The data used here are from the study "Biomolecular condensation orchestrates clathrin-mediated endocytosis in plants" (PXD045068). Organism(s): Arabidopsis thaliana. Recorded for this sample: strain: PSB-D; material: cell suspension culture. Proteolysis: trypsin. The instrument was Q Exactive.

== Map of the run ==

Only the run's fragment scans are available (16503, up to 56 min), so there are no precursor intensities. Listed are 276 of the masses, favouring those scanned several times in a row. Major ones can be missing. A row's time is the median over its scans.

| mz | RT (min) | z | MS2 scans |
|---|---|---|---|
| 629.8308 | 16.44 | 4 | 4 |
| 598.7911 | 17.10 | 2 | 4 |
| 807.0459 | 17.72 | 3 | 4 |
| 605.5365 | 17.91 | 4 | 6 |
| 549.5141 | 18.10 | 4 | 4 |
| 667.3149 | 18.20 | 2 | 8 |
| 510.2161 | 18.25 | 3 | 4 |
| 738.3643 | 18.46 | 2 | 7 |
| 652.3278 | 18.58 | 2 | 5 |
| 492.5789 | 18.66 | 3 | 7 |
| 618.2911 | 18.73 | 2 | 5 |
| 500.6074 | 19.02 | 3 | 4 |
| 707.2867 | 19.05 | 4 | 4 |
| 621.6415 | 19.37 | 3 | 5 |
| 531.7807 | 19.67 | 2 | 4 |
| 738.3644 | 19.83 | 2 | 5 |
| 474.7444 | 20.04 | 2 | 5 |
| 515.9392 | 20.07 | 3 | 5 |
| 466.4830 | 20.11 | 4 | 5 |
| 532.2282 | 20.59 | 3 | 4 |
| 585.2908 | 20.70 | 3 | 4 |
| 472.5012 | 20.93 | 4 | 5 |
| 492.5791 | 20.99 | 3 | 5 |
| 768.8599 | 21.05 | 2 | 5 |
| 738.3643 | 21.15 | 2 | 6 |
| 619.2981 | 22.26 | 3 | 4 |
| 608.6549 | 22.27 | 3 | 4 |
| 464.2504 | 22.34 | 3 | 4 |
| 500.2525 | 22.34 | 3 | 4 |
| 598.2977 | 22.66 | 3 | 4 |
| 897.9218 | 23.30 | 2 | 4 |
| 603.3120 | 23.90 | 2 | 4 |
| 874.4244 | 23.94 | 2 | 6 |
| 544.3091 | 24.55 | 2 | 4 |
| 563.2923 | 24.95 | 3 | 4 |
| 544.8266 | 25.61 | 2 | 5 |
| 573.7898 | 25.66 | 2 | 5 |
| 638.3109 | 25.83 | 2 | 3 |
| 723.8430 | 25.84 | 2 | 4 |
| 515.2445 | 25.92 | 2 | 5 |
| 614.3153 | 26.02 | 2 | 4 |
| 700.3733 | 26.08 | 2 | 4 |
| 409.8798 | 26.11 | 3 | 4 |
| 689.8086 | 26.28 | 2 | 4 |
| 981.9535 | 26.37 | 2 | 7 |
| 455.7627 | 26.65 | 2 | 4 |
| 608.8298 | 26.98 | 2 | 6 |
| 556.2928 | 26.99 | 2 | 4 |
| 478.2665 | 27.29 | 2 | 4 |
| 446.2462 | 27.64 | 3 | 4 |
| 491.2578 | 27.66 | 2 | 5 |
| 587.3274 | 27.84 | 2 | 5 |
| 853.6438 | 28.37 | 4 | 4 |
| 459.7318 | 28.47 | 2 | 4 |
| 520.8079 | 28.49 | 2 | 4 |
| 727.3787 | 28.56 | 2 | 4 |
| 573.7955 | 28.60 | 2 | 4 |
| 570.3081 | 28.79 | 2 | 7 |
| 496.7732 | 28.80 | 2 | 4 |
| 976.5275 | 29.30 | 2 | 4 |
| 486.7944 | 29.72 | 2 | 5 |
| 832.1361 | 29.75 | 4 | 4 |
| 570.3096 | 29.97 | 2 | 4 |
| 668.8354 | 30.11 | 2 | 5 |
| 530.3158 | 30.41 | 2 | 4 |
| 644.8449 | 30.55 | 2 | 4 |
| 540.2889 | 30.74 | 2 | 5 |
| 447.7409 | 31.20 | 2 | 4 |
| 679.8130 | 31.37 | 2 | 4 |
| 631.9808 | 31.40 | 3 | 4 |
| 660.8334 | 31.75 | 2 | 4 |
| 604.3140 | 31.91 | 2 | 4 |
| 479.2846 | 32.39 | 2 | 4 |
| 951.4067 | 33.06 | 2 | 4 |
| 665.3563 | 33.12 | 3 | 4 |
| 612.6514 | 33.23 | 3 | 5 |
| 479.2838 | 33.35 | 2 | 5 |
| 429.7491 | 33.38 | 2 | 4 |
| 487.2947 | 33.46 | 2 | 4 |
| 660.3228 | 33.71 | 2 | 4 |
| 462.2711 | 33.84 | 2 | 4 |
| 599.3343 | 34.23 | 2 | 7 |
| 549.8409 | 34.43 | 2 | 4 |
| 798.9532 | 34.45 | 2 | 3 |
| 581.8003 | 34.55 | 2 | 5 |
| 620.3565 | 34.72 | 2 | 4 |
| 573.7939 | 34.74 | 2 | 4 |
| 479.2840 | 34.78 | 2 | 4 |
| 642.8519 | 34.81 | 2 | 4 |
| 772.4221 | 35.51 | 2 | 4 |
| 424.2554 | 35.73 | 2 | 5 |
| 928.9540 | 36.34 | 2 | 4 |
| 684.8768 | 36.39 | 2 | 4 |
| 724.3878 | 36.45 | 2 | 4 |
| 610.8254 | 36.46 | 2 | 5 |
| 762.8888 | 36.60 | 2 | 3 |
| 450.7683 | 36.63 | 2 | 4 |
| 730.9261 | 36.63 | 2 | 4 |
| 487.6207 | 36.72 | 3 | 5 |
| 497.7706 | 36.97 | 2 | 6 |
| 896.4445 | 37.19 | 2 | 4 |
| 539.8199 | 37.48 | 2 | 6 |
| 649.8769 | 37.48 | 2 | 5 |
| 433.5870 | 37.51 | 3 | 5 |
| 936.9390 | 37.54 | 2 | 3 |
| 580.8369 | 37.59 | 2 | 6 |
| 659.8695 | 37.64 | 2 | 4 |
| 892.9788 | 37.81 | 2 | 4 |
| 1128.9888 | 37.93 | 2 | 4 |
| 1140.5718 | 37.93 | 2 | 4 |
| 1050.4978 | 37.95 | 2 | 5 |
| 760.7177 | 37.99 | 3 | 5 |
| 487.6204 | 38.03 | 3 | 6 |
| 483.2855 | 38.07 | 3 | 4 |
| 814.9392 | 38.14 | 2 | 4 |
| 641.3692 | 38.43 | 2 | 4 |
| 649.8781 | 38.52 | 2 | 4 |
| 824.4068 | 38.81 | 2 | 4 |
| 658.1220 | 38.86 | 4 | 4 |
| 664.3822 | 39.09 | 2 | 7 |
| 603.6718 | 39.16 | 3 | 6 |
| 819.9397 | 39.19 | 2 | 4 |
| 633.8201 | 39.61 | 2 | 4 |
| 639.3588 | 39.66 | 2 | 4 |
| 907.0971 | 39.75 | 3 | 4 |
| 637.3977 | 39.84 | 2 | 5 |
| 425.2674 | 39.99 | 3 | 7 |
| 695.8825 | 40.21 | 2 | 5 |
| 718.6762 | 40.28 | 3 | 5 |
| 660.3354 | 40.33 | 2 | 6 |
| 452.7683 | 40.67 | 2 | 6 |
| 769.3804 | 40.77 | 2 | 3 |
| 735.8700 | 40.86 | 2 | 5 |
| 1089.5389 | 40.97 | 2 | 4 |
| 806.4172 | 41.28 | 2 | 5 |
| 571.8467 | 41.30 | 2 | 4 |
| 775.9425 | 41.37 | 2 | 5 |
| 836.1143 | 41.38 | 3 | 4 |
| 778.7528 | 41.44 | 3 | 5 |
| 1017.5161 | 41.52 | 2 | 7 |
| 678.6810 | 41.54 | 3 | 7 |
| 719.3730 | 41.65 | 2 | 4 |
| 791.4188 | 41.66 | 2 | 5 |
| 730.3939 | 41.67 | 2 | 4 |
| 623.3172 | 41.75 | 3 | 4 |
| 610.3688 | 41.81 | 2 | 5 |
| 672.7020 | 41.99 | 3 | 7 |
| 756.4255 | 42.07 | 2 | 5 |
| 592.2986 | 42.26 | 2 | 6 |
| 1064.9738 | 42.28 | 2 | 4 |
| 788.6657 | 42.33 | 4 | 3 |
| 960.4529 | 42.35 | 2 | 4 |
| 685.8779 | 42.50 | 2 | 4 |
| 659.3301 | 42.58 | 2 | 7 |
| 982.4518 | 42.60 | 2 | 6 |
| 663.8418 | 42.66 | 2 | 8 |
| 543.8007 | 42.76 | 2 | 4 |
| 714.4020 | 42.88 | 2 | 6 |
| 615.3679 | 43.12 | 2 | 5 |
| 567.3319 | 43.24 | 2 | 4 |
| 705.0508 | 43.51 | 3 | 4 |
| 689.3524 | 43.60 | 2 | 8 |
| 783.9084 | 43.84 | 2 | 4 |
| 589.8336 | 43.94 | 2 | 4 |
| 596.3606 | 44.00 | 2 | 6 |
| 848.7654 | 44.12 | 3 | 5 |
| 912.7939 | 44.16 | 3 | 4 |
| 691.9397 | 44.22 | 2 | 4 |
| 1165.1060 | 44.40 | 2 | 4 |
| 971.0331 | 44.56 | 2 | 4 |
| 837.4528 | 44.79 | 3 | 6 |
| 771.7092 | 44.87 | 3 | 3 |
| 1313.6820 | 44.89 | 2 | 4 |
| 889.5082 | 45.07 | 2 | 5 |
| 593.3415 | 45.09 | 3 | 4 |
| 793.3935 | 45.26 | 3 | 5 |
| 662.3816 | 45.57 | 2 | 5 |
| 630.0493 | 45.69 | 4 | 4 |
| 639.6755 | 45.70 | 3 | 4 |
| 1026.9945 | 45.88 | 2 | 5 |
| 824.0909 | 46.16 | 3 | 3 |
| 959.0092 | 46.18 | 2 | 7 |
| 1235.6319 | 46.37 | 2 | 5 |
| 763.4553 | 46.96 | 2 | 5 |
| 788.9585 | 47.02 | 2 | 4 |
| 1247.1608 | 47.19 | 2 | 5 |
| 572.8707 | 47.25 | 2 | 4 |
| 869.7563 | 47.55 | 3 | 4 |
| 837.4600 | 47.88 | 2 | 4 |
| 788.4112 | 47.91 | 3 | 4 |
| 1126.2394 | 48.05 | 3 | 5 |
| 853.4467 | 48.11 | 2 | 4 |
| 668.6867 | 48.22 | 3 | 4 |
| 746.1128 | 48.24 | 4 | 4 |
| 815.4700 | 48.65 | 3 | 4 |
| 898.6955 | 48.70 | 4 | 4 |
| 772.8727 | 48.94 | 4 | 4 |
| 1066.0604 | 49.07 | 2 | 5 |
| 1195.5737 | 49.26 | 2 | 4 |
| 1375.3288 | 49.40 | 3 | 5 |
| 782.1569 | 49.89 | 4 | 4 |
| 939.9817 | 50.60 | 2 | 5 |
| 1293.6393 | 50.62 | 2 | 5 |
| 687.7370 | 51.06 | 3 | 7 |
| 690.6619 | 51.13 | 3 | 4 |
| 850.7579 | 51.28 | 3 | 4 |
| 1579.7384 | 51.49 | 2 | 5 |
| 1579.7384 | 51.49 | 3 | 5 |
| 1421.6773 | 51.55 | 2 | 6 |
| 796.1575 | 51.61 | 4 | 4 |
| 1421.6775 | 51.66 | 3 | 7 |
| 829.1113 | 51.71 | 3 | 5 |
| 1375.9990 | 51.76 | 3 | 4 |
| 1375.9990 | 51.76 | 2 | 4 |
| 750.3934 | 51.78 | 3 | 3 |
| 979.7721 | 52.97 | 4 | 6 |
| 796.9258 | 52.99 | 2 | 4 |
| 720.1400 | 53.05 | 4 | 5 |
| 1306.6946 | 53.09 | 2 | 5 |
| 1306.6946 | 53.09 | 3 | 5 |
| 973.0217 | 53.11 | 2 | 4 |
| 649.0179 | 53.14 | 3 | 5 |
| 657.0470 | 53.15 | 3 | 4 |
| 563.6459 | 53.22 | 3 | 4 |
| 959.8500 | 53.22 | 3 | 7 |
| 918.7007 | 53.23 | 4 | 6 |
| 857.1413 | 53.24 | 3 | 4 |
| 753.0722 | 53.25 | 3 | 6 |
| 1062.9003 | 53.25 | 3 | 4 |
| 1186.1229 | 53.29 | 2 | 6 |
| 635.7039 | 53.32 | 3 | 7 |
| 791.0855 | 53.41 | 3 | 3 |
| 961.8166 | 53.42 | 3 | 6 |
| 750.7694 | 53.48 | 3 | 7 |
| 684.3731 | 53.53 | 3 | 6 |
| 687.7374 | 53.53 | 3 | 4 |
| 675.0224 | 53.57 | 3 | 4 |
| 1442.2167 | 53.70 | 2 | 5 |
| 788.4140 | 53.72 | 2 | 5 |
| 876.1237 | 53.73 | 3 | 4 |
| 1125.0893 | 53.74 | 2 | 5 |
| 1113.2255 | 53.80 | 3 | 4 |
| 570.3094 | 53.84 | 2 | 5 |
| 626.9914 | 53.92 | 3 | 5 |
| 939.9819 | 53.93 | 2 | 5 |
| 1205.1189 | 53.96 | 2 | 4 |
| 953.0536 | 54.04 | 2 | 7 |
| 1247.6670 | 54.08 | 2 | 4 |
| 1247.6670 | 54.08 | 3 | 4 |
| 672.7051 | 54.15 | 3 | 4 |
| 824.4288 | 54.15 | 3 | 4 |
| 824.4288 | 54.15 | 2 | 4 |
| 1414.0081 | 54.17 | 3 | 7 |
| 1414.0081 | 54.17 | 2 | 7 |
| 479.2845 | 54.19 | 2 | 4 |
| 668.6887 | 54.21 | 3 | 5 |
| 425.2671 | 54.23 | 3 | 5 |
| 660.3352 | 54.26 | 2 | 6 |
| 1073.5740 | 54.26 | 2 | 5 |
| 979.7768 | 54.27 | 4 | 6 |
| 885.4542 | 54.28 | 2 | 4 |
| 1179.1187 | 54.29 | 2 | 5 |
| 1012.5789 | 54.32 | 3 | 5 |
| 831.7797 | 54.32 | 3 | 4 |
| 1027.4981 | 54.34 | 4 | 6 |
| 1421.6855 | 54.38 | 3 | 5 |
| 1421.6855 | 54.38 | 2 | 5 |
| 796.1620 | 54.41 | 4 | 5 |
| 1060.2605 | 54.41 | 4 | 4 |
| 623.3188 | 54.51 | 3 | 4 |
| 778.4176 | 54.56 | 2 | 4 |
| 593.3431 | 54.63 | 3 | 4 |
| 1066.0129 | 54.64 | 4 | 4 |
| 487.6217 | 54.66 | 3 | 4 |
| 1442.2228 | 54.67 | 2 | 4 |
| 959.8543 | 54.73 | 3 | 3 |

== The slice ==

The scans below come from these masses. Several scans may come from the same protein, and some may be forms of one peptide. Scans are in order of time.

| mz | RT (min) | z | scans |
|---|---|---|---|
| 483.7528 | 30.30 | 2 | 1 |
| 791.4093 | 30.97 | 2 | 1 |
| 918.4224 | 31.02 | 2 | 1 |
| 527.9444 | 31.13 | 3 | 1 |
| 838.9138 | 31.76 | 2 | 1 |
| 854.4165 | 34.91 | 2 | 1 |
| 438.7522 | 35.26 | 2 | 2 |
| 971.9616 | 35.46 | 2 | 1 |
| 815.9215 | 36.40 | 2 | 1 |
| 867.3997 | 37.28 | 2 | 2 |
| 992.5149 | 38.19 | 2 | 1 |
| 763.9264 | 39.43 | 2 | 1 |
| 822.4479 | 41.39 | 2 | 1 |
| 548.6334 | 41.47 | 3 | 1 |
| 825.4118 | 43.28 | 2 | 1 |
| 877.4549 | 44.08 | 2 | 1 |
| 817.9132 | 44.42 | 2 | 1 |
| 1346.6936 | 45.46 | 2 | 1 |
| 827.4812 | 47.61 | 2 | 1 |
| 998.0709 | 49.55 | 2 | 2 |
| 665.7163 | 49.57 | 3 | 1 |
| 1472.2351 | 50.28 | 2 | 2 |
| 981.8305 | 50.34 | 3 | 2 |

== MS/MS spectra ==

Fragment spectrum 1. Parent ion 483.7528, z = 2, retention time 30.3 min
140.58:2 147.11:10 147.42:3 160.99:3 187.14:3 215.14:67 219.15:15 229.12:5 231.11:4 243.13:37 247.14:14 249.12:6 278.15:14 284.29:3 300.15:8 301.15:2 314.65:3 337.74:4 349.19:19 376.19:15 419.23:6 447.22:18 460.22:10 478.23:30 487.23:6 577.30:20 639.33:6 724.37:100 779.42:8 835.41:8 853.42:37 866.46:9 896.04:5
Candidate: LEFVEAMK
Confidence: high, 99%
Protein: Probable phosphoinositide phosphatase SAC9 (SAC9, Q7XZU0)
Peak annotations:
147.11: y1
215.14: a2
219.15: int. FV-CO
229.12: int. VE
243.13: b2
247.14: int. FV
278.15: y2
300.15: int. VEA
349.19: y3
376.19: int. EFV
447.22: int. FVEA
460.22: y4-H2O
478.23: y4
577.30: y5
724.37: y6
835.41: y7-H2O
853.42: y7

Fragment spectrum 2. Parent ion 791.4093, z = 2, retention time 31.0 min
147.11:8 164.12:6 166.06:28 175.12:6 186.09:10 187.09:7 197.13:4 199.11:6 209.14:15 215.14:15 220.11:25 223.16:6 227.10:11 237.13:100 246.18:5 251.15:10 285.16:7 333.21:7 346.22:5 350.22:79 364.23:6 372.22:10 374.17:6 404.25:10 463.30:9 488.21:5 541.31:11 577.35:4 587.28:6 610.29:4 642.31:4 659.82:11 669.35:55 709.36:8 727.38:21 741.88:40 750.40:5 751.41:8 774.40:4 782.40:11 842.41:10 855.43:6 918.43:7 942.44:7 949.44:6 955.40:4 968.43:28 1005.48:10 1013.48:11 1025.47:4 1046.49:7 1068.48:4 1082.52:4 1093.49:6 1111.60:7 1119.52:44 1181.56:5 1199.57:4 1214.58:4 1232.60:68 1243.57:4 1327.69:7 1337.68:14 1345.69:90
Candidate: VHLINYDWHASVK
Confidence: high, 99%
Protein: Probable phosphoinositide phosphatase SAC9 (SAC9, Q7XZU0)
Peak annotations:
147.11: y1
209.14: a2
223.16: int. HL-CO
237.13: b2
246.18: y2
251.15: int. HL
333.21: y3
350.22: b3
364.23: int. HLI
404.25: y4
463.30: b4
541.31: y5
577.35: b5
659.82: b11-H2O^2+
709.36: b12-H2O^2+
727.38: y6
741.88: y12^2+
782.40: precursor-H2O^2+
842.41: y7
855.43: b7
1005.48: y8
1119.52: y9
1232.60: y10
1345.69: y11

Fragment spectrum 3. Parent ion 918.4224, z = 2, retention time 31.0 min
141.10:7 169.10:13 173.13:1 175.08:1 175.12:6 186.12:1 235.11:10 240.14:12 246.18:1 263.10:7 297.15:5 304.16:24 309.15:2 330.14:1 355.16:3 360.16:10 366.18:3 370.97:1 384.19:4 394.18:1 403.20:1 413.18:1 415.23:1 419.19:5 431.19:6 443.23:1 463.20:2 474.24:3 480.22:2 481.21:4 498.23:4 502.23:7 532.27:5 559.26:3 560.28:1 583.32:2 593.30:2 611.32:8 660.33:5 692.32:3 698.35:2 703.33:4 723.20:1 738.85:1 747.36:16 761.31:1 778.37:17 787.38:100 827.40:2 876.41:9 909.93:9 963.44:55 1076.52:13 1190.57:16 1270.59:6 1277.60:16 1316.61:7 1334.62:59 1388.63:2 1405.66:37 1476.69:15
Candidate: DFPAAGSNISESQLDER
Confidence: high, 99%
Protein: a variant or close relative of Polyadenylate-binding protein-interacting protein 4 (CID4, Q94AM9)
Peak annotations:
141.10: int. PA-CO
169.10: int. PA
175.12: y1
235.11: a2
240.14: int. PAA
263.10: b2
297.15: int. PAAG
304.16: y2
330.14: int. AGSN
360.16: b3
384.19: int. PAAGS
403.20: a4
413.18: b4-H2O
419.19: y3
431.19: b4
474.24: a5
498.23: int. PAAGSN
502.23: b5
532.27: y4
559.26: b6
660.33: y5
703.33: y13^2+
738.85: y14^2+
747.36: y6
778.37: y15-H2O^2+
787.38: y15^2+
876.41: y7
963.44: y8
1076.52: y9
1190.57: y10
1277.60: y11
1316.61: y12-H2O
1334.62: y12
1388.63: y13-NH3
1405.66: y13
1476.69: y14

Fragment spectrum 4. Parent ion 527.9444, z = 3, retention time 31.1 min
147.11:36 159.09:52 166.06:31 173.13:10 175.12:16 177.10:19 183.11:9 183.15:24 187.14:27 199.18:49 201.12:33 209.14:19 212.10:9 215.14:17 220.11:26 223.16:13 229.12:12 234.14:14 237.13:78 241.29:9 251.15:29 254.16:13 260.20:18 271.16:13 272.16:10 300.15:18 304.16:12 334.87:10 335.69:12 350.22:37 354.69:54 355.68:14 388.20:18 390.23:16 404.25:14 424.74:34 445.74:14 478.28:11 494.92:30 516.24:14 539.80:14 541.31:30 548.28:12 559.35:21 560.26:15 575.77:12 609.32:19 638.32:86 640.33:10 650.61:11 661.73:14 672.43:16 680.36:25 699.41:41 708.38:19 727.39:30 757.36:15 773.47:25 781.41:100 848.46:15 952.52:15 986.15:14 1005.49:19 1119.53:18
The same neutral mass as scan 2, at another charge and at about the same time. The peaks in common include scan 2's b2, b3, y1, y4, y5, y6, y8 and y9.
Candidate: VHLINYDWHASVK
Confidence: high, 99%
Protein: Probable phosphoinositide phosphatase SAC9 (SAC9, Q7XZU0)
Peak annotations:
147.11: y1
209.14: a2
237.13: b2
271.16: y5^2+
350.22: b3
355.68: y6-NH3^2+
404.25: y4
478.28: int. HLIN
494.92: y12^3+
541.31: y5
560.26: y9^2+
727.39: y6
1005.49: y8
1119.53: y9

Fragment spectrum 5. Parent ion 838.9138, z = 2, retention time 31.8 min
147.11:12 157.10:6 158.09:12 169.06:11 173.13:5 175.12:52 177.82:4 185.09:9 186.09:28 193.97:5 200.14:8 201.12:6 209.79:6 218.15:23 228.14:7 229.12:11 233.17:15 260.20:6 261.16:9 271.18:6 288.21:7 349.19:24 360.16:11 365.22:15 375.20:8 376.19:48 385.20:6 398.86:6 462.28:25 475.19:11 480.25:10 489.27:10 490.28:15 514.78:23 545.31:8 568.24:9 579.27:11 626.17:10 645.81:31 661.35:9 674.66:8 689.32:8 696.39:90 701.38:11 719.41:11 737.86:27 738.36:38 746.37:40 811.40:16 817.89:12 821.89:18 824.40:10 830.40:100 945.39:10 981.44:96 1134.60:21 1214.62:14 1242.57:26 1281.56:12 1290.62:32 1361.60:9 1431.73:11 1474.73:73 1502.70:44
Candidate: GQPSPNREDFNFLR
Confidence: fairly high, 90%
Protein: Probable phosphoinositide phosphatase SAC9 (SAC9, Q7XZU0)
Peak annotations:
157.10: int. PS-CO
158.09: a2
169.06: b2-NH3
175.12: y1
185.09: int. PS
186.09: b2
233.17: int. FL-CO
261.16: int. FL
271.18: y2-NH3
288.21: y2
375.20: int. NFL
645.81: y10-NH3^2+
689.32: y11-NH3^2+
696.39: y5
737.86: y12-NH3^2+
738.36: y12-NH3^2+ isotope
746.37: y12^2+
811.40: y6
830.40: precursor-NH3^2+
981.44: b9
1242.57: b11
1290.62: y10-NH3
1474.73: y12-NH3
1502.70: b13

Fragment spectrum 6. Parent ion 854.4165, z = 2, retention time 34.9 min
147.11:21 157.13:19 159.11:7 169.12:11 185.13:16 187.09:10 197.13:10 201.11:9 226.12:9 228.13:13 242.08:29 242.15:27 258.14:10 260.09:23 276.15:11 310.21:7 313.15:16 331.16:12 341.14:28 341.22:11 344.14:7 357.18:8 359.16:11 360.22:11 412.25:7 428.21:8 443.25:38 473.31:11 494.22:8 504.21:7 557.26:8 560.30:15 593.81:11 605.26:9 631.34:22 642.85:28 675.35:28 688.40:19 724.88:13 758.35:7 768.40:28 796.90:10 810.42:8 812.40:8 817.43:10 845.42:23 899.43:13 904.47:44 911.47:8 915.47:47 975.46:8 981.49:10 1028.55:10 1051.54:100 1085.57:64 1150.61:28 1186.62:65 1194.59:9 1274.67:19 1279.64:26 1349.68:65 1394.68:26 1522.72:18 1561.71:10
Candidate: N[+0.9840]GSVYTGIFHAANVEK
Confidence: high, 99%
Protein: Polyadenylate-binding protein-interacting protein 4 (CID4, Q94AM9)
Peak annotations:
147.11: y1
242.08: b3-H2O
258.14: y2-H2O
260.09: b3
276.15: y2
331.16: a4
341.14: b4-H2O
359.16: b4
504.21: b5-H2O
560.30: y5
593.81: y11^2+
605.26: b6-H2O
631.34: y6
675.35: y12^2+
724.88: y13^2+
768.40: y7
796.90: y15^2+
845.42: precursor-H2O^2+
915.47: y8
1028.55: y9
1085.57: y10
1186.62: y11
1349.68: y12
1561.71: b15

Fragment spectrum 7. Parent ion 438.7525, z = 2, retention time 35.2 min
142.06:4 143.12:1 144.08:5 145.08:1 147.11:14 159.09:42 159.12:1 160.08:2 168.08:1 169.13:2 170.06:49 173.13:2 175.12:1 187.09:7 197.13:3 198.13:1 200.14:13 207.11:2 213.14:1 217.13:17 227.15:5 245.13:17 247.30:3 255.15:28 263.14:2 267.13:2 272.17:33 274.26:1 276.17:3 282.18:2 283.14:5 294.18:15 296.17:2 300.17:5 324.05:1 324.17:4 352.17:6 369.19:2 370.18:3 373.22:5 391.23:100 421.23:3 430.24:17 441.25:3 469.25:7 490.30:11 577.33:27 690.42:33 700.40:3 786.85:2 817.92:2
Candidate: WLSVPFK
Confidence: high, 99%
Protein: Probable phosphoinositide phosphatase SAC9 (SAC9, Q7XZU0)
Peak annotations:
147.11: y1
159.09: immonium W
169.13: int. VP-CO
197.13: int. VP
217.13: int. PF-CO
245.13: int. PF
272.17: a2
276.17: y2-H2O
294.18: y2
300.17: b2
369.19: b3-H2O
373.22: y3-H2O
391.23: y3
430.24: precursor-NH3^2+
490.30: y4
577.33: y5
690.42: y6

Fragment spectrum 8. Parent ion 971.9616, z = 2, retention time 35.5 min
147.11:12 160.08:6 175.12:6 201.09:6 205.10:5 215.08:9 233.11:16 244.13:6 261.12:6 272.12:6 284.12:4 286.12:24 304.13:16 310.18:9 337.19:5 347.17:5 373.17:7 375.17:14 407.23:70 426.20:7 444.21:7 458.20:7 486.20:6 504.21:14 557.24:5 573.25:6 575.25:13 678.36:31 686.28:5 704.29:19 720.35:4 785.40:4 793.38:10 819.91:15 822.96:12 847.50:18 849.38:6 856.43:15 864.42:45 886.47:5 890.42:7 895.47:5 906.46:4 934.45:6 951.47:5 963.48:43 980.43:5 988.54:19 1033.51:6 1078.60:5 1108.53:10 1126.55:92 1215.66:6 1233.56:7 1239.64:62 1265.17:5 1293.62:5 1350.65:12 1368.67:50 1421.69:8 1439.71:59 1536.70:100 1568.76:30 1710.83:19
Candidate: MTAAEAEIYVADRDPYK
Confidence: high, 99%
Protein: Probable phosphoinositide phosphatase SAC9 (SAC9, Q7XZU0)
Peak annotations:
147.11: y1
201.09: int. AE
205.10: a2
215.08: b2-H2O
244.13: int. TAA
261.12: int. PY
272.12: int. AAE
286.12: b3-H2O
304.13: b3
310.18: y2
347.17: a4
373.17: int. TAAE
375.17: b4
407.23: y3
458.20: int. ADRD
486.20: b5-H2O
504.21: b5
557.24: b6-H2O
575.25: b6
678.36: y5
686.28: b7-H2O
704.29: b7
793.38: y6
864.42: y7
906.46: y16^2+
963.48: y8
980.43: b9
1108.53: y9-H2O
1126.55: y9
1239.64: y10
1350.65: y11-H2O
1368.67: y11
1421.69: b13
1439.71: y12
1536.70: b14
1568.76: y13
1710.83: y15

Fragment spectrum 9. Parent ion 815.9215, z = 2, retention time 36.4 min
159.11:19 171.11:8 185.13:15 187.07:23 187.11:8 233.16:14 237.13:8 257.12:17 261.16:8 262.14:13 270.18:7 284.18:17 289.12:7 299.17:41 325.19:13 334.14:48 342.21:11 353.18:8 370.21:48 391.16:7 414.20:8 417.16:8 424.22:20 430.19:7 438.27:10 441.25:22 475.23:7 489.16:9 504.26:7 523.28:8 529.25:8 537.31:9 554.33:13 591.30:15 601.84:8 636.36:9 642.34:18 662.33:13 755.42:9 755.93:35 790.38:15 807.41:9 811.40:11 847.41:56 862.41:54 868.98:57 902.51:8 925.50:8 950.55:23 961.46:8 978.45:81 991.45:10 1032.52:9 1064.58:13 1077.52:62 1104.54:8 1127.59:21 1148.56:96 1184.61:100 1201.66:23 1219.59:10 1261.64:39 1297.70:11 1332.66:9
Candidate: IANALAVMGQASLEDK
Confidence: fairly high, 90%
Protein: Probable phosphoinositide phosphatase SAC9 (SAC9, Q7XZU0)
Peak annotations:
171.11: int. AV
185.13: b2
257.12: int. ANA
262.14: y2
299.17: b3
342.21: a4
353.18: b4-NH3
370.21: b4
504.26: y4
537.31: b6-NH3
554.33: b6
591.30: y5
662.33: y6
790.38: y7
807.41: precursor-NH3^2+
847.41: y8
978.45: y9
1077.52: y10
1127.59: b12
1148.56: y11
1261.64: y12

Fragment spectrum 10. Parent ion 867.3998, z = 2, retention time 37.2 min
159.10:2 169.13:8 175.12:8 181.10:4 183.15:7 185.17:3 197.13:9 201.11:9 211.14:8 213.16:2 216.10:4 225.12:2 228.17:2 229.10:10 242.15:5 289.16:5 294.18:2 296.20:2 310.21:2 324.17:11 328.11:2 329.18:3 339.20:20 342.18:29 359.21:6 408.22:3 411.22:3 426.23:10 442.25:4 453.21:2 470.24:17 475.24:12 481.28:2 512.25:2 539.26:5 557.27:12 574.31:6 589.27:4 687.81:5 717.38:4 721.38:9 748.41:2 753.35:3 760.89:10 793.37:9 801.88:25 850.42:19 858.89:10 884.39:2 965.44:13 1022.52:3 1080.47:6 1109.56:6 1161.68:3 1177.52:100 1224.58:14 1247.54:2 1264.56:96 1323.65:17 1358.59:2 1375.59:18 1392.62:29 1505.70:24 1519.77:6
Candidate: MPLQSPDDEFVWNR
Confidence: high, 99%
Protein: Probable phosphoinositide phosphatase SAC9 (SAC9, Q7XZU0)
Peak annotations:
175.12: y1
183.15: int. PL-CO
201.11: a2
211.14: int. PL
216.10: int. QS
229.10: b2
242.15: int. LQ
289.16: y2
324.17: b3-H2O
328.11: int. PDD
329.18: int. LQS
339.20: int. PLQ
342.18: b3
426.23: int. PLQS
442.25: a4
453.21: b4-NH3
470.24: b4
475.24: y3
539.26: b5-H2O
557.27: b5
574.31: y4
589.27: y9^2+
687.81: y11-H2O^2+
721.38: y5
753.35: y12^2+
793.37: y13-NH3^2+
801.88: y13^2+
850.42: y6
858.89: precursor-NH3^2+
965.44: y7
1080.47: y8
1177.52: y9
1264.56: y10
1375.59: y11-NH3
1392.62: y11
1505.70: y12

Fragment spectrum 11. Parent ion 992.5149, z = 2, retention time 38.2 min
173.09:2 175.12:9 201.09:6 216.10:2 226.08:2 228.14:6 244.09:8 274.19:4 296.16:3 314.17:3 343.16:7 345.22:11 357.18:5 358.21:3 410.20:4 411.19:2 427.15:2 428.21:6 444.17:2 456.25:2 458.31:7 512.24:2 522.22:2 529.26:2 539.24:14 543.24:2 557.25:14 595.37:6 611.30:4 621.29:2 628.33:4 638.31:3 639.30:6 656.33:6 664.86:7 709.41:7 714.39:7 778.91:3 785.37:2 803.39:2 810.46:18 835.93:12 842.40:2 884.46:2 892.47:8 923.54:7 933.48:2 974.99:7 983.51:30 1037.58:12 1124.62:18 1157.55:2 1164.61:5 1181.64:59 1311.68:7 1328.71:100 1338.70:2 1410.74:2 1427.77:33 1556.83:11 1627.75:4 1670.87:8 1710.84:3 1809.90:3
Candidate: EALNEVFGSNITNHLAVR
Confidence: high, 99%
Protein: Probable phosphoinositide phosphatase SAC9 (SAC9, Q7XZU0)
Peak annotations:
173.09: a2
175.12: y1
201.09: b2
216.10: int. TN
226.08: int. NE-H2O
228.14: int. LN
244.09: int. NE
274.19: y2
296.16: b3-H2O
314.17: b3
343.16: int. NEV
345.22: y3
357.18: int. LNE
410.20: b4-H2O
411.19: b4-NH3
428.21: b4
458.31: y4
529.26: a5
539.24: b5-H2O
557.25: b5
595.37: y5
628.33: a6
638.31: b6-H2O
639.30: b6-NH3
656.33: b6
664.86: y12^2+
709.41: y6
714.39: y13^2+
778.91: y14^2+
785.37: b7-H2O
803.39: b7
810.46: y7
835.93: y15^2+
842.40: b8-H2O
892.47: y16^2+
923.54: y8
983.51: precursor-H2O^2+
1037.58: y9
1124.62: y10
1157.55: b11-NH3
1164.61: y11-NH3
1181.64: y11
1311.68: y12-NH3
1328.71: y12
1410.74: y13-NH3
1427.77: y13
1670.87: y15
1710.84: b16
1809.90: b17

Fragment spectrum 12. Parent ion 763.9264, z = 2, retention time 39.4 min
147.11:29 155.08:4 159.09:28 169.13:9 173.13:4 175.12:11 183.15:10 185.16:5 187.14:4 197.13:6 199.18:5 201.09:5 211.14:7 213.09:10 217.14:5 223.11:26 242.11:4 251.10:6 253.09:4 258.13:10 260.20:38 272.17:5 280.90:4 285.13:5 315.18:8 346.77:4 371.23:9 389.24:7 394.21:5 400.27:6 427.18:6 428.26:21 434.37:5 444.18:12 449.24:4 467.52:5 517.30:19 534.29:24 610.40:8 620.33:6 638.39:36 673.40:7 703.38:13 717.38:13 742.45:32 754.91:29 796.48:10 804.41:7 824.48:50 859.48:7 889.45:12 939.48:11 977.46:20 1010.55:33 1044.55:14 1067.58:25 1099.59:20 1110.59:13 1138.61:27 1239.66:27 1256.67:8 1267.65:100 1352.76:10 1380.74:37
Candidate: RGTIPIWWGAELK
Confidence: high, 99%
Protein: Probable phosphoinositide phosphatase SAC9 (SAC9, Q7XZU0)
Peak annotations:
147.11: y1
159.09: immonium W
183.15: int. IP-CO
201.09: int. AE
211.14: int. IP
260.20: y2
315.18: b3
371.23: y3-H2O
389.24: y3
400.27: a4
428.26: b4
444.18: int. WGAE
517.30: y5
534.29: b9^2+
610.40: a6
638.39: b6
703.38: y6
754.91: precursor-H2O^2+
796.48: a7
824.48: b7
889.45: y7
1010.55: b8
1067.58: b9
1099.59: y9
1138.61: b10
1239.66: a11
1267.65: b11
1380.74: b12

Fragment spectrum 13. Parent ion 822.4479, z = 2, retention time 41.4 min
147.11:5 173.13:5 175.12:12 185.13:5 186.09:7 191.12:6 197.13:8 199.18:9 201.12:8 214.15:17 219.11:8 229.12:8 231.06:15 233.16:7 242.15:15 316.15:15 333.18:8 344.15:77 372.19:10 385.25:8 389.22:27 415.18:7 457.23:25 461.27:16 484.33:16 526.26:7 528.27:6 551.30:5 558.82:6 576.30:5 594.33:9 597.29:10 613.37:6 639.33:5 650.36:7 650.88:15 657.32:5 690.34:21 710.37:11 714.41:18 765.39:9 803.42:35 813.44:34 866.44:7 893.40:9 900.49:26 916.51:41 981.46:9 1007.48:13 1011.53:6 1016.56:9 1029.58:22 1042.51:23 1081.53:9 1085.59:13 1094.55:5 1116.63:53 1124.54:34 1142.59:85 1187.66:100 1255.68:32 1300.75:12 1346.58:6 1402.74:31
Candidate: DDLIASLILNDKGEK
Confidence: high, 99%
Protein: a variant or close relative of Mitochondrial outer membrane protein porin 3 (VDAC3, Q9SMX3)
Peak annotations:
147.11: y1
173.13: int. SL-CO
185.13: int. IA
201.12: int. SL
229.12: int. DL
231.06: b2
316.15: a3
333.18: y3
344.15: b3
385.25: int. LIAS
457.23: b4
461.27: y4
528.27: b5
558.82: y10^2+
576.30: y5
594.33: y11^2+
597.29: b6-H2O
650.88: y12^2+
690.34: y6
710.37: b7-H2O
803.42: y7
813.44: precursor-H2O^2+
916.51: y8
1029.58: y9
1116.63: y10
1187.66: y11
1300.75: y12
Probable co-eluting peptide: FASFSMGRPDYLLDTDVVYNR (3+), giving y1 175.12, b2 219.11, y4 551.30, y5 650.36, y6 765.39, y7 866.44, b9 981.46, y9 1094.55

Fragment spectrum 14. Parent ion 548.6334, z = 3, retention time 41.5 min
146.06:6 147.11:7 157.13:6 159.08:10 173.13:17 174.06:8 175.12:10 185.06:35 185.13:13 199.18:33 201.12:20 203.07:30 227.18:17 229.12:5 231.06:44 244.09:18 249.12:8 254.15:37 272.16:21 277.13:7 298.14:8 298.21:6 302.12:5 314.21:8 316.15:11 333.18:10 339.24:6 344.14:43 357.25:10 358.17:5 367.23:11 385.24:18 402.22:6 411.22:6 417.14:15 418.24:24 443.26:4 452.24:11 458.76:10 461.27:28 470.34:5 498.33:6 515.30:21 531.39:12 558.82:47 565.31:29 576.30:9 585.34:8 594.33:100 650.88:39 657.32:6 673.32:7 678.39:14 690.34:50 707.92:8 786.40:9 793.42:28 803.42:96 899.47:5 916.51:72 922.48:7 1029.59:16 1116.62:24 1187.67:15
Same neutral mass as scan 13, in a different charge state and at about the same time. The peaks in common include that scan's y7, y8, y9, y10, y10^2+, y11, y11^2+ and y12^2+.
Candidate: DDLIASLILNDKGEK
Confidence: high, 99%
Protein: a variant or close relative of Mitochondrial outer membrane protein porin 3 (VDAC3, Q9SMX3)
Peak annotations:
147.11: y1
157.13: int. IA-CO
173.13: int. SL-CO
185.13: int. IA
199.18: int. LI-CO
201.12: int. SL
203.07: a2
227.18: int. LI
229.12: int. DL
231.06: b2
254.15: int. IAS-H2O
272.16: int. IAS
298.21: int. LIA
314.21: int. SLI
316.15: a3
333.18: y3
344.14: b3
358.17: int. NDK
385.24: int. LIAS
402.22: y7^2+
443.26: y4-H2O
458.76: y8^2+
461.27: y4
515.30: y9^2+
558.82: y10^2+
576.30: y5
585.34: y11-H2O^2+
594.33: y11^2+
650.88: y12^2+
673.32: y6-NH3
690.34: y6
786.40: y7-NH3
803.42: y7
899.47: y8-NH3
916.51: y8
1029.59: y9
1116.62: y10
1187.67: y11

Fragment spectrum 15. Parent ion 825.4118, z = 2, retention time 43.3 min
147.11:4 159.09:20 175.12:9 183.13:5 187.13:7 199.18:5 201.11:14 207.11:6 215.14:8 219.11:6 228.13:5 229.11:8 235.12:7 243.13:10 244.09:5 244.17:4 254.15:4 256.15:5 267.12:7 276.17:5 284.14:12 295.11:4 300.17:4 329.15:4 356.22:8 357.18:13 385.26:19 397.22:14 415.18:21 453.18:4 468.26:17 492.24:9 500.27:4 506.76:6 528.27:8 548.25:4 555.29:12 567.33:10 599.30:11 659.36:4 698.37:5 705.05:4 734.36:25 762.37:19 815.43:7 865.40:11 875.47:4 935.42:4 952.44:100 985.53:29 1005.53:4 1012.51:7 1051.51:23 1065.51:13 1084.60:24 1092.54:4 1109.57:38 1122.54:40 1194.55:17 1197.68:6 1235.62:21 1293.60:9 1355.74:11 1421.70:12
Candidate: MPWLAVPFTDSETR
Confidence: fairly high, 90%
Protein: Probable nucleoredoxin 1 (At1g60420, O80763)
Peak annotations:
159.09: immonium W
175.12: y1
276.17: y2
397.22: int. PWL
415.18: b3
468.26: int. PWLA
492.24: y4
500.27: a4
528.27: b4
567.33: int. PWLAV
599.30: b5
698.37: b6
935.42: y8-NH3
952.44: y8
1051.51: y9
1122.54: y10
1235.62: y11
1421.70: y12

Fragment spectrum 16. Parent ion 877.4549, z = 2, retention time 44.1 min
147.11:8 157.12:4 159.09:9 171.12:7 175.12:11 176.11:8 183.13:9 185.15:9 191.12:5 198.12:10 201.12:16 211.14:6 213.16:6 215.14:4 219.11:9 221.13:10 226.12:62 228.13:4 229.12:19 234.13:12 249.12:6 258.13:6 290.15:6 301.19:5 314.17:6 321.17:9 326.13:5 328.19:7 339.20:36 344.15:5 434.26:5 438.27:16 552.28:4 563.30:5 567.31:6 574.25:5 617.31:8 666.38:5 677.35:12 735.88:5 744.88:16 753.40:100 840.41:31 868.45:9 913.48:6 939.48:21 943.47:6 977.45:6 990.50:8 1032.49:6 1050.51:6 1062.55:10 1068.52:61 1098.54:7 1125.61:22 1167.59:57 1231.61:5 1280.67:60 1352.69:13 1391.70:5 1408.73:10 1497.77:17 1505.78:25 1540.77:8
Candidate: FTPQLVEVYNELSSK
Confidence: high, 99%
Protein: Probable nucleoredoxin 1 (At1g60420, O80763)
Peak annotations:
147.11: y1
198.12: int. PQ-CO
201.12: int. LS
213.16: int. LV
221.13: a2
226.12: int. PQ
229.12: int. VE
249.12: b2
321.17: y3
328.19: int. VEV
339.20: int. PQL
434.26: y4
438.27: int. PQLV
563.30: y5
567.31: int. PQLVE
666.38: int. PQLVEV
677.35: y6
744.88: y13-NH3^2+
753.40: y13^2+
840.41: y7
868.45: precursor-H2O^2+
939.48: y8
1050.51: y9-H2O
1068.52: y9
1167.59: y10
1280.67: y11
1391.70: y12-NH3
1408.73: y12
1505.78: y13

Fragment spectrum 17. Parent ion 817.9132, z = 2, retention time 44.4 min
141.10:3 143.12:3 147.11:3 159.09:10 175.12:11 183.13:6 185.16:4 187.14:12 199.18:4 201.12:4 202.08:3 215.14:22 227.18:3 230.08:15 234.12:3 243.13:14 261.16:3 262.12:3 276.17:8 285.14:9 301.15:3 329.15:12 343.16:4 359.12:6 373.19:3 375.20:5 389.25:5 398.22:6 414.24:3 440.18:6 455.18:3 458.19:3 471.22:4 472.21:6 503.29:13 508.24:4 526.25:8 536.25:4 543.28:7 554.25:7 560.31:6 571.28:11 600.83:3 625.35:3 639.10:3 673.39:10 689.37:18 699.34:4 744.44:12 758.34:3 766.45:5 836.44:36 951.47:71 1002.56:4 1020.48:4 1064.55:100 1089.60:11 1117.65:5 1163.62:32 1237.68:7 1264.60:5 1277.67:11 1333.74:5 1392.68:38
Candidate: LEN[+0.9840]NVIDFWNITR
Confidence: high, 98%
Protein: Probable phosphoinositide phosphatase SAC9 (SAC9, Q7XZU0)
Peak annotations:
159.09: immonium W
175.12: y1
202.08: int. N[+0.9840]N-CO
215.14: a2
230.08: int. N[+0.9840]N
243.13: b2
276.17: y2
329.15: int. N[+0.9840]NV
359.12: int. EN[+0.9840]N
389.25: y3
455.18: b4-NH3
458.19: int. EN[+0.9840]NV
472.21: b4
503.29: y4
554.25: b5-NH3
571.28: b5
689.37: y5
836.44: y6
951.47: y7
1064.55: y8
1163.62: y9
1277.67: y10
1392.68: y11

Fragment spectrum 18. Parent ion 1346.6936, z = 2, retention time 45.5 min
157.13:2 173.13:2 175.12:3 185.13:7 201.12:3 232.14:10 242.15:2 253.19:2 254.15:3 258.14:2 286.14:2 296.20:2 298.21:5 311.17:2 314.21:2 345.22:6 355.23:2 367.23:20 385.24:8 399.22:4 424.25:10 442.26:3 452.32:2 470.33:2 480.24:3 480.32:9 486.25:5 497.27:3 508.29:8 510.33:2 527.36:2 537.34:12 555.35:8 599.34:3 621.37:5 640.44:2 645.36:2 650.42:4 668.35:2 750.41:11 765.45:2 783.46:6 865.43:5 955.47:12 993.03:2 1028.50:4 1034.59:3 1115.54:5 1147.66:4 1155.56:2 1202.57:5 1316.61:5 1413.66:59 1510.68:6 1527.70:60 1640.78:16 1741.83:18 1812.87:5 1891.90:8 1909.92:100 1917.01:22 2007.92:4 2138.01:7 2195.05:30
Candidate: ALLSIGIDPATINPNSSYDELYIGR
Confidence: high, 99%
Protein: Probable phosphoinositide phosphatase SAC9 (SAC9, Q7XZU0)
Peak annotations:
157.13: a2
173.13: int. LS-CO
175.12: y1
185.13: b2
201.12: int. LS
232.14: y2
258.14: int. SIG
286.14: int. GID
296.20: int. LLS-H2O
298.21: b3
314.21: int. LLS
345.22: y3
367.23: b4-H2O
385.24: b4
399.22: int. IGID
480.32: b5-H2O
497.27: int. PATIN
508.29: y4
527.36: a6
537.34: b6-H2O
555.35: b6
621.37: y5
650.42: b7-H2O
750.41: y6
765.45: b8-H2O
783.46: b8
865.43: y7
955.47: y17^2+
1028.50: y8
1034.59: b11-H2O
1115.54: y9
1147.66: b12-H2O
1202.57: y10
1316.61: y11
1413.66: y12
1510.68: y13-NH3
1527.70: y13
1640.78: y14
1741.83: y15
1812.87: y16
1891.90: y17-H2O
1909.92: y17
2007.92: y18-NH3
2138.01: y19
2195.05: y20

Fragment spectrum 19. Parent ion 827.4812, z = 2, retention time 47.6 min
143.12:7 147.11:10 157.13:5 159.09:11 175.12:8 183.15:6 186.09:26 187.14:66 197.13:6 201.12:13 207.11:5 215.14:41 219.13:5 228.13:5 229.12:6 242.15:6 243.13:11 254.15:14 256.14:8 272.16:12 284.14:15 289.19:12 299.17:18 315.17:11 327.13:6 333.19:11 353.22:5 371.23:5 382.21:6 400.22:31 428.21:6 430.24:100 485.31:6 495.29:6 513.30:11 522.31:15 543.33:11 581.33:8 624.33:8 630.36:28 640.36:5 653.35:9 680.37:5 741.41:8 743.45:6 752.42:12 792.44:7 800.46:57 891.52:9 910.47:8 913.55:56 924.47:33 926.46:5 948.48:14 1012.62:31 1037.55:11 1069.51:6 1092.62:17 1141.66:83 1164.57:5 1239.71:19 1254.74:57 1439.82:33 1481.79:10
Candidate: TLGQIEVLGISLPWK
Confidence: high, 99%
Protein: Probable phosphoinositide phosphatase SAC9 (SAC9, Q7XZU0)
Peak annotations:
147.11: y1
159.09: immonium W
186.09: int. GQ
187.14: a2
197.13: b2-H2O
201.12: int. IS
215.14: b2
229.12: int. EV
242.15: int. QI
243.13: int. IE
254.15: b3-H2O
256.14: int. PW-CO
272.16: b3
284.14: int. PW
299.17: int. LGQ
333.19: y2
371.23: int. LGIS
382.21: b4-H2O
400.22: b4
428.21: int. GQIE
430.24: y3
485.31: a5
495.29: b5-H2O
513.30: b5
543.33: y4
624.33: b6-H2O
630.36: y5
741.41: b7
800.46: y7
913.55: y8
1012.62: y9
1141.66: y10
1254.74: y11
1439.82: y13

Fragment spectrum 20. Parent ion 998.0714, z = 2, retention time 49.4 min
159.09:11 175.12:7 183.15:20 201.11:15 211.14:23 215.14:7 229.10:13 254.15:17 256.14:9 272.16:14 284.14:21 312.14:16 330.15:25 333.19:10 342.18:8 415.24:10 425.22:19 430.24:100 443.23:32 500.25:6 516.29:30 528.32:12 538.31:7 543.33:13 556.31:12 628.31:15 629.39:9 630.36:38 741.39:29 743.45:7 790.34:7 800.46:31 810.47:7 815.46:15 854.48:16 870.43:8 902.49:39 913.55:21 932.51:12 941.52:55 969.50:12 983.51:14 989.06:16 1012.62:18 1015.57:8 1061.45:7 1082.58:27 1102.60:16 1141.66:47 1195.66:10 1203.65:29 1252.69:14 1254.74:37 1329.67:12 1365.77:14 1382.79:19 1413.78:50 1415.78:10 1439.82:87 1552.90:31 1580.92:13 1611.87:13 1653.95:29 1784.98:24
Compared with scan 19, the neutral mass is about 341.18 Da heavier. Recurring here: that scan's y4, y5, y7, y8, y9, y10, y11 and y13. Shifted by that mass: that scan's b2 to 556.31 (b5 here), b4 to 741.39 (b7 here), b5 to 854.48 (b8 here), b7 to 1082.58 (b10 here).
Candidate: IPMTLGQIEVLGISLPWK
Confidence: high, 99%
Protein: Probable phosphoinositide phosphatase SAC9 (SAC9, Q7XZU0)
Peak annotations:
159.09: immonium W
183.15: a2
211.14: b2
215.14: int. TL
254.15: int. TLG-H2O
256.14: int. PW-CO
272.16: int. TLG
284.14: int. PW
312.14: int. PMT-H2O
330.15: int. PMT
333.19: y2
342.18: b3
415.24: a4
425.22: b4-H2O
430.24: y3
443.23: b4
500.25: int. PMTLG
528.32: a5
538.31: b5-H2O
543.33: y4
556.31: b5
628.31: int. PMTLGQ
630.36: y5
741.39: b7
743.45: y6
800.46: y7
854.48: b8
913.55: y8
932.51: y17-H2O^2+
941.52: y17^2+
983.51: b9
989.06: precursor-H2O^2+
1012.62: y9
1082.58: b10
1141.66: y10
1195.66: b11
1252.69: b12
1254.74: y11
1365.77: b13
1382.79: y12
1439.82: y13
1552.90: y14
1653.95: y15
1784.98: y16

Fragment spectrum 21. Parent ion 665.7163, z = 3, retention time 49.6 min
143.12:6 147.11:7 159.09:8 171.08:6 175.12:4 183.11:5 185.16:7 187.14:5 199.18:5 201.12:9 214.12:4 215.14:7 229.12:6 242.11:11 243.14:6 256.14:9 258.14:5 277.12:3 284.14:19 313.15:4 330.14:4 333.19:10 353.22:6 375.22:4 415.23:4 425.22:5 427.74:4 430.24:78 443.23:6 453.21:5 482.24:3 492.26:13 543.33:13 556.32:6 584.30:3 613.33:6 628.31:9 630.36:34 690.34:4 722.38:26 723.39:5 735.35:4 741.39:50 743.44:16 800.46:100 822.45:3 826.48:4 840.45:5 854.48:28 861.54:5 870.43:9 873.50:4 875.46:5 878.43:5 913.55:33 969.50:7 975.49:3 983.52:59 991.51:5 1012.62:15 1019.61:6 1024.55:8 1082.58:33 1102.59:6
Same neutral mass as scan 20, at another charge and at about the same time. The peaks in common include scan 20's y2, y3, y4, y5, y6, y7, y8 and y9.
Candidate: IPMTLGQIEVLGISLPWK
Confidence: high, 99%
Protein: Probable phosphoinositide phosphatase SAC9 (SAC9, Q7XZU0)
Peak annotations:
147.11: y1
183.11: int. IS-H2O
187.14: int. TL-CO
201.12: int. IS
215.14: int. TL
229.12: int. EV
256.14: int. PW-CO
258.14: int. GIS
284.14: int. PW
333.19: y2
415.23: a4
425.22: b4-H2O
430.24: y3
443.23: b4
543.33: y4
556.32: b5
613.33: b6
628.31: int. PMTLGQ
630.36: y5
741.39: b7
743.44: y6
800.46: y7
826.48: a8
854.48: b8
913.55: y8
983.52: b9
1012.62: y9
1082.58: b10

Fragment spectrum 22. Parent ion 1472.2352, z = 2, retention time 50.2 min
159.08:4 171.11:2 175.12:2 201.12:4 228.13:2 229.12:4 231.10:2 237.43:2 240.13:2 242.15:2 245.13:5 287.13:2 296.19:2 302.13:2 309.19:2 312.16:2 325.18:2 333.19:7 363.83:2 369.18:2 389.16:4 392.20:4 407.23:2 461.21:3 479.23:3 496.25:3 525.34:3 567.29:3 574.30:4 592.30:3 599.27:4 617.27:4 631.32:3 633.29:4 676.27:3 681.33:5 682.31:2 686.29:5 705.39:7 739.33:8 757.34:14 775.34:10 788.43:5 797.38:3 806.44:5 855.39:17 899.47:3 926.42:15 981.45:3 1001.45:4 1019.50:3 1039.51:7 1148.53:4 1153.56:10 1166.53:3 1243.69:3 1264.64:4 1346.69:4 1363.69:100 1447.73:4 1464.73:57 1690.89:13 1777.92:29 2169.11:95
Candidate: VETATDSAPFFSLLTPLNLASSNAYWK
Confidence: high, 99%
Protein: Probable phosphoinositide phosphatase SAC9 (SAC9, Q7XZU0)
Peak annotations:
201.12: a2
228.13: int. LN
229.12: b2
231.10: int. ET
245.13: int. PF
302.13: int. ETA
312.16: b3-H2O
325.18: int. PLN
333.19: y2
389.16: int. TATD
392.20: int. PFF
479.23: y3-NH3
496.25: y3
567.29: y4
592.30: int. PFFSL
599.27: b6-H2O
617.27: b6
681.33: y5
686.29: b7-H2O
705.39: int. PFFSLL
757.34: b8-H2O
775.34: b8
855.39: y7
926.42: y8
1001.45: b10-H2O
1039.51: y9
1148.53: b11-H2O
1153.56: y10
1166.53: b11
1346.69: y12-NH3
1363.69: y12
1447.73: y13-NH3
1464.73: y13
1690.89: y15
1777.92: y16
2169.11: y19

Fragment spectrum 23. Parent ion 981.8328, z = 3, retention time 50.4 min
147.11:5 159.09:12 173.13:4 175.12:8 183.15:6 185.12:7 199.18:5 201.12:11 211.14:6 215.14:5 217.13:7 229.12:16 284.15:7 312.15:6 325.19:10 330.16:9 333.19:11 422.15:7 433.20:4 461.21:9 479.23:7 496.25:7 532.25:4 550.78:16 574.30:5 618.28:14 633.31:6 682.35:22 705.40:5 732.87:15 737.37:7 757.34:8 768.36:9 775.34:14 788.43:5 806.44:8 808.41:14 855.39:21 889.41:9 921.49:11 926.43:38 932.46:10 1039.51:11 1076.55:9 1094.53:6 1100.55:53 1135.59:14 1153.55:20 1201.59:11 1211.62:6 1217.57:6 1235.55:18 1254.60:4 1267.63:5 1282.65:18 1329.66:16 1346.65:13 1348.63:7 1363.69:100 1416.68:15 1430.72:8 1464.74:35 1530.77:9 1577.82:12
The same neutral mass as scan 22, at another charge and at about the same time. Recurring here: that scan's y2, y3, y7, y8, y9, y10, y12 and y13.
Candidate: VETATDSAPFFSLLTPLNLASSNAYWK
Confidence: high, 99%
Protein: Probable phosphoinositide phosphatase SAC9 (SAC9, Q7XZU0)
Peak annotations:
147.11: y1
159.09: immonium W
183.15: int. PL-CO
201.12: a2
211.14: int. PL
215.14: int. LT
229.12: b2
284.15: y4^2+
312.15: b3-H2O
325.19: int. PLN
330.16: b3
333.19: y2
479.23: y3-NH3
496.25: y3
682.35: y12^2+
732.87: y13^2+
757.34: b8-H2O
768.36: y6
775.34: b8
855.39: y7
926.43: y8
1039.51: y9
1076.55: y19-NH3^2+
1153.55: y10
1235.55: b12-H2O
1346.65: y12-NH3
1348.63: b13-H2O
1363.69: y12
1464.74: y13
1577.82: y14

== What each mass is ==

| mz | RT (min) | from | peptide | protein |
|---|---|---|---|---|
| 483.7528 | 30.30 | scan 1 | LEFVEAMK | SAC9 |
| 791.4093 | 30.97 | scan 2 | VHLINYDWHASVK | SAC9 |
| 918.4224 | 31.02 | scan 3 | DFPAAGSNISESQLDER | a variant or close relative of CID4 |
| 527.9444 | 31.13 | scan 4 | VHLINYDWHASVK | SAC9 |
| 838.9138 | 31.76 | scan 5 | GQPSPNREDFNFLR | SAC9 |
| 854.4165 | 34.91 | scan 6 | N[+0.9840]GSVYTGIFHAANVEK | CID4 |
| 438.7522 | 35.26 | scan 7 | WLSVPFK | SAC9 |
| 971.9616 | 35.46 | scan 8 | MTAAEAEIYVADRDPYK | SAC9 |
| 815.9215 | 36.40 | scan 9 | IANALAVMGQASLEDK | SAC9 |
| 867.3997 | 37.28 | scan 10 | MPLQSPDDEFVWNR | SAC9 |
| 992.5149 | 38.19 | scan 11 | EALNEVFGSNITNHLAVR | SAC9 |
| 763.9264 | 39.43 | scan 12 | RGTIPIWWGAELK | SAC9 |
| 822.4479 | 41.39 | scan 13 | DDLIASLILNDKGEK | a variant or close relative of VDAC3 |
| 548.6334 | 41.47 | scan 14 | DDLIASLILNDKGEK | a variant or close relative of VDAC3 |
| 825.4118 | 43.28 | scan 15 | MPWLAVPFTDSETR | At1g60420 |
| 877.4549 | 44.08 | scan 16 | FTPQLVEVYNELSSK | At1g60420 |
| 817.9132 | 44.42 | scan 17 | LEN[+0.9840]NVIDFWNITR | SAC9 |
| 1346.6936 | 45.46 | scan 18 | ALLSIGIDPATINPNSSYDELYIGR | SAC9 |
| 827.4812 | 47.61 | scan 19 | TLGQIEVLGISLPWK | SAC9 |
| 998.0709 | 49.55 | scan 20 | IPMTLGQIEVLGISLPWK | SAC9 |
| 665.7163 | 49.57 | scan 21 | IPMTLGQIEVLGISLPWK | SAC9 |
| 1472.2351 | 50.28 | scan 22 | VETATDSAPFFSLLTPLNLASSNAYWK | SAC9 |
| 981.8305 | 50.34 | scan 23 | VETATDSAPFFSLLTPLNLASSNAYWK | SAC9 |

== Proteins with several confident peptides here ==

- Scans 1, 2, 4, 5, 7, 8, 9, 10, 11, 12, 17, 18, 19, 20, 21, 22 and 23: 14 peptides of Probable phosphoinositide phosphatase SAC9 (SAC9, Q7XZU0). These scans cover residues 172-192, 278-307, 380-392, 824-841, 982-989, 1007-1031, 1035-1050, 1060-1072, 1195-1226 and 1247-1273 of its 1630 residues.
- Scans 3 and 6: 2 peptides of Polyadenylate-binding protein-interacting protein 4 (CID4, Q94AM9) or of its close relatives.
- Scans 15 and 16: 2 peptides of Probable nucleoredoxin 1 (At1g60420, O80763). These scans cover residues 61-75 and 99-112 of its 578 residues.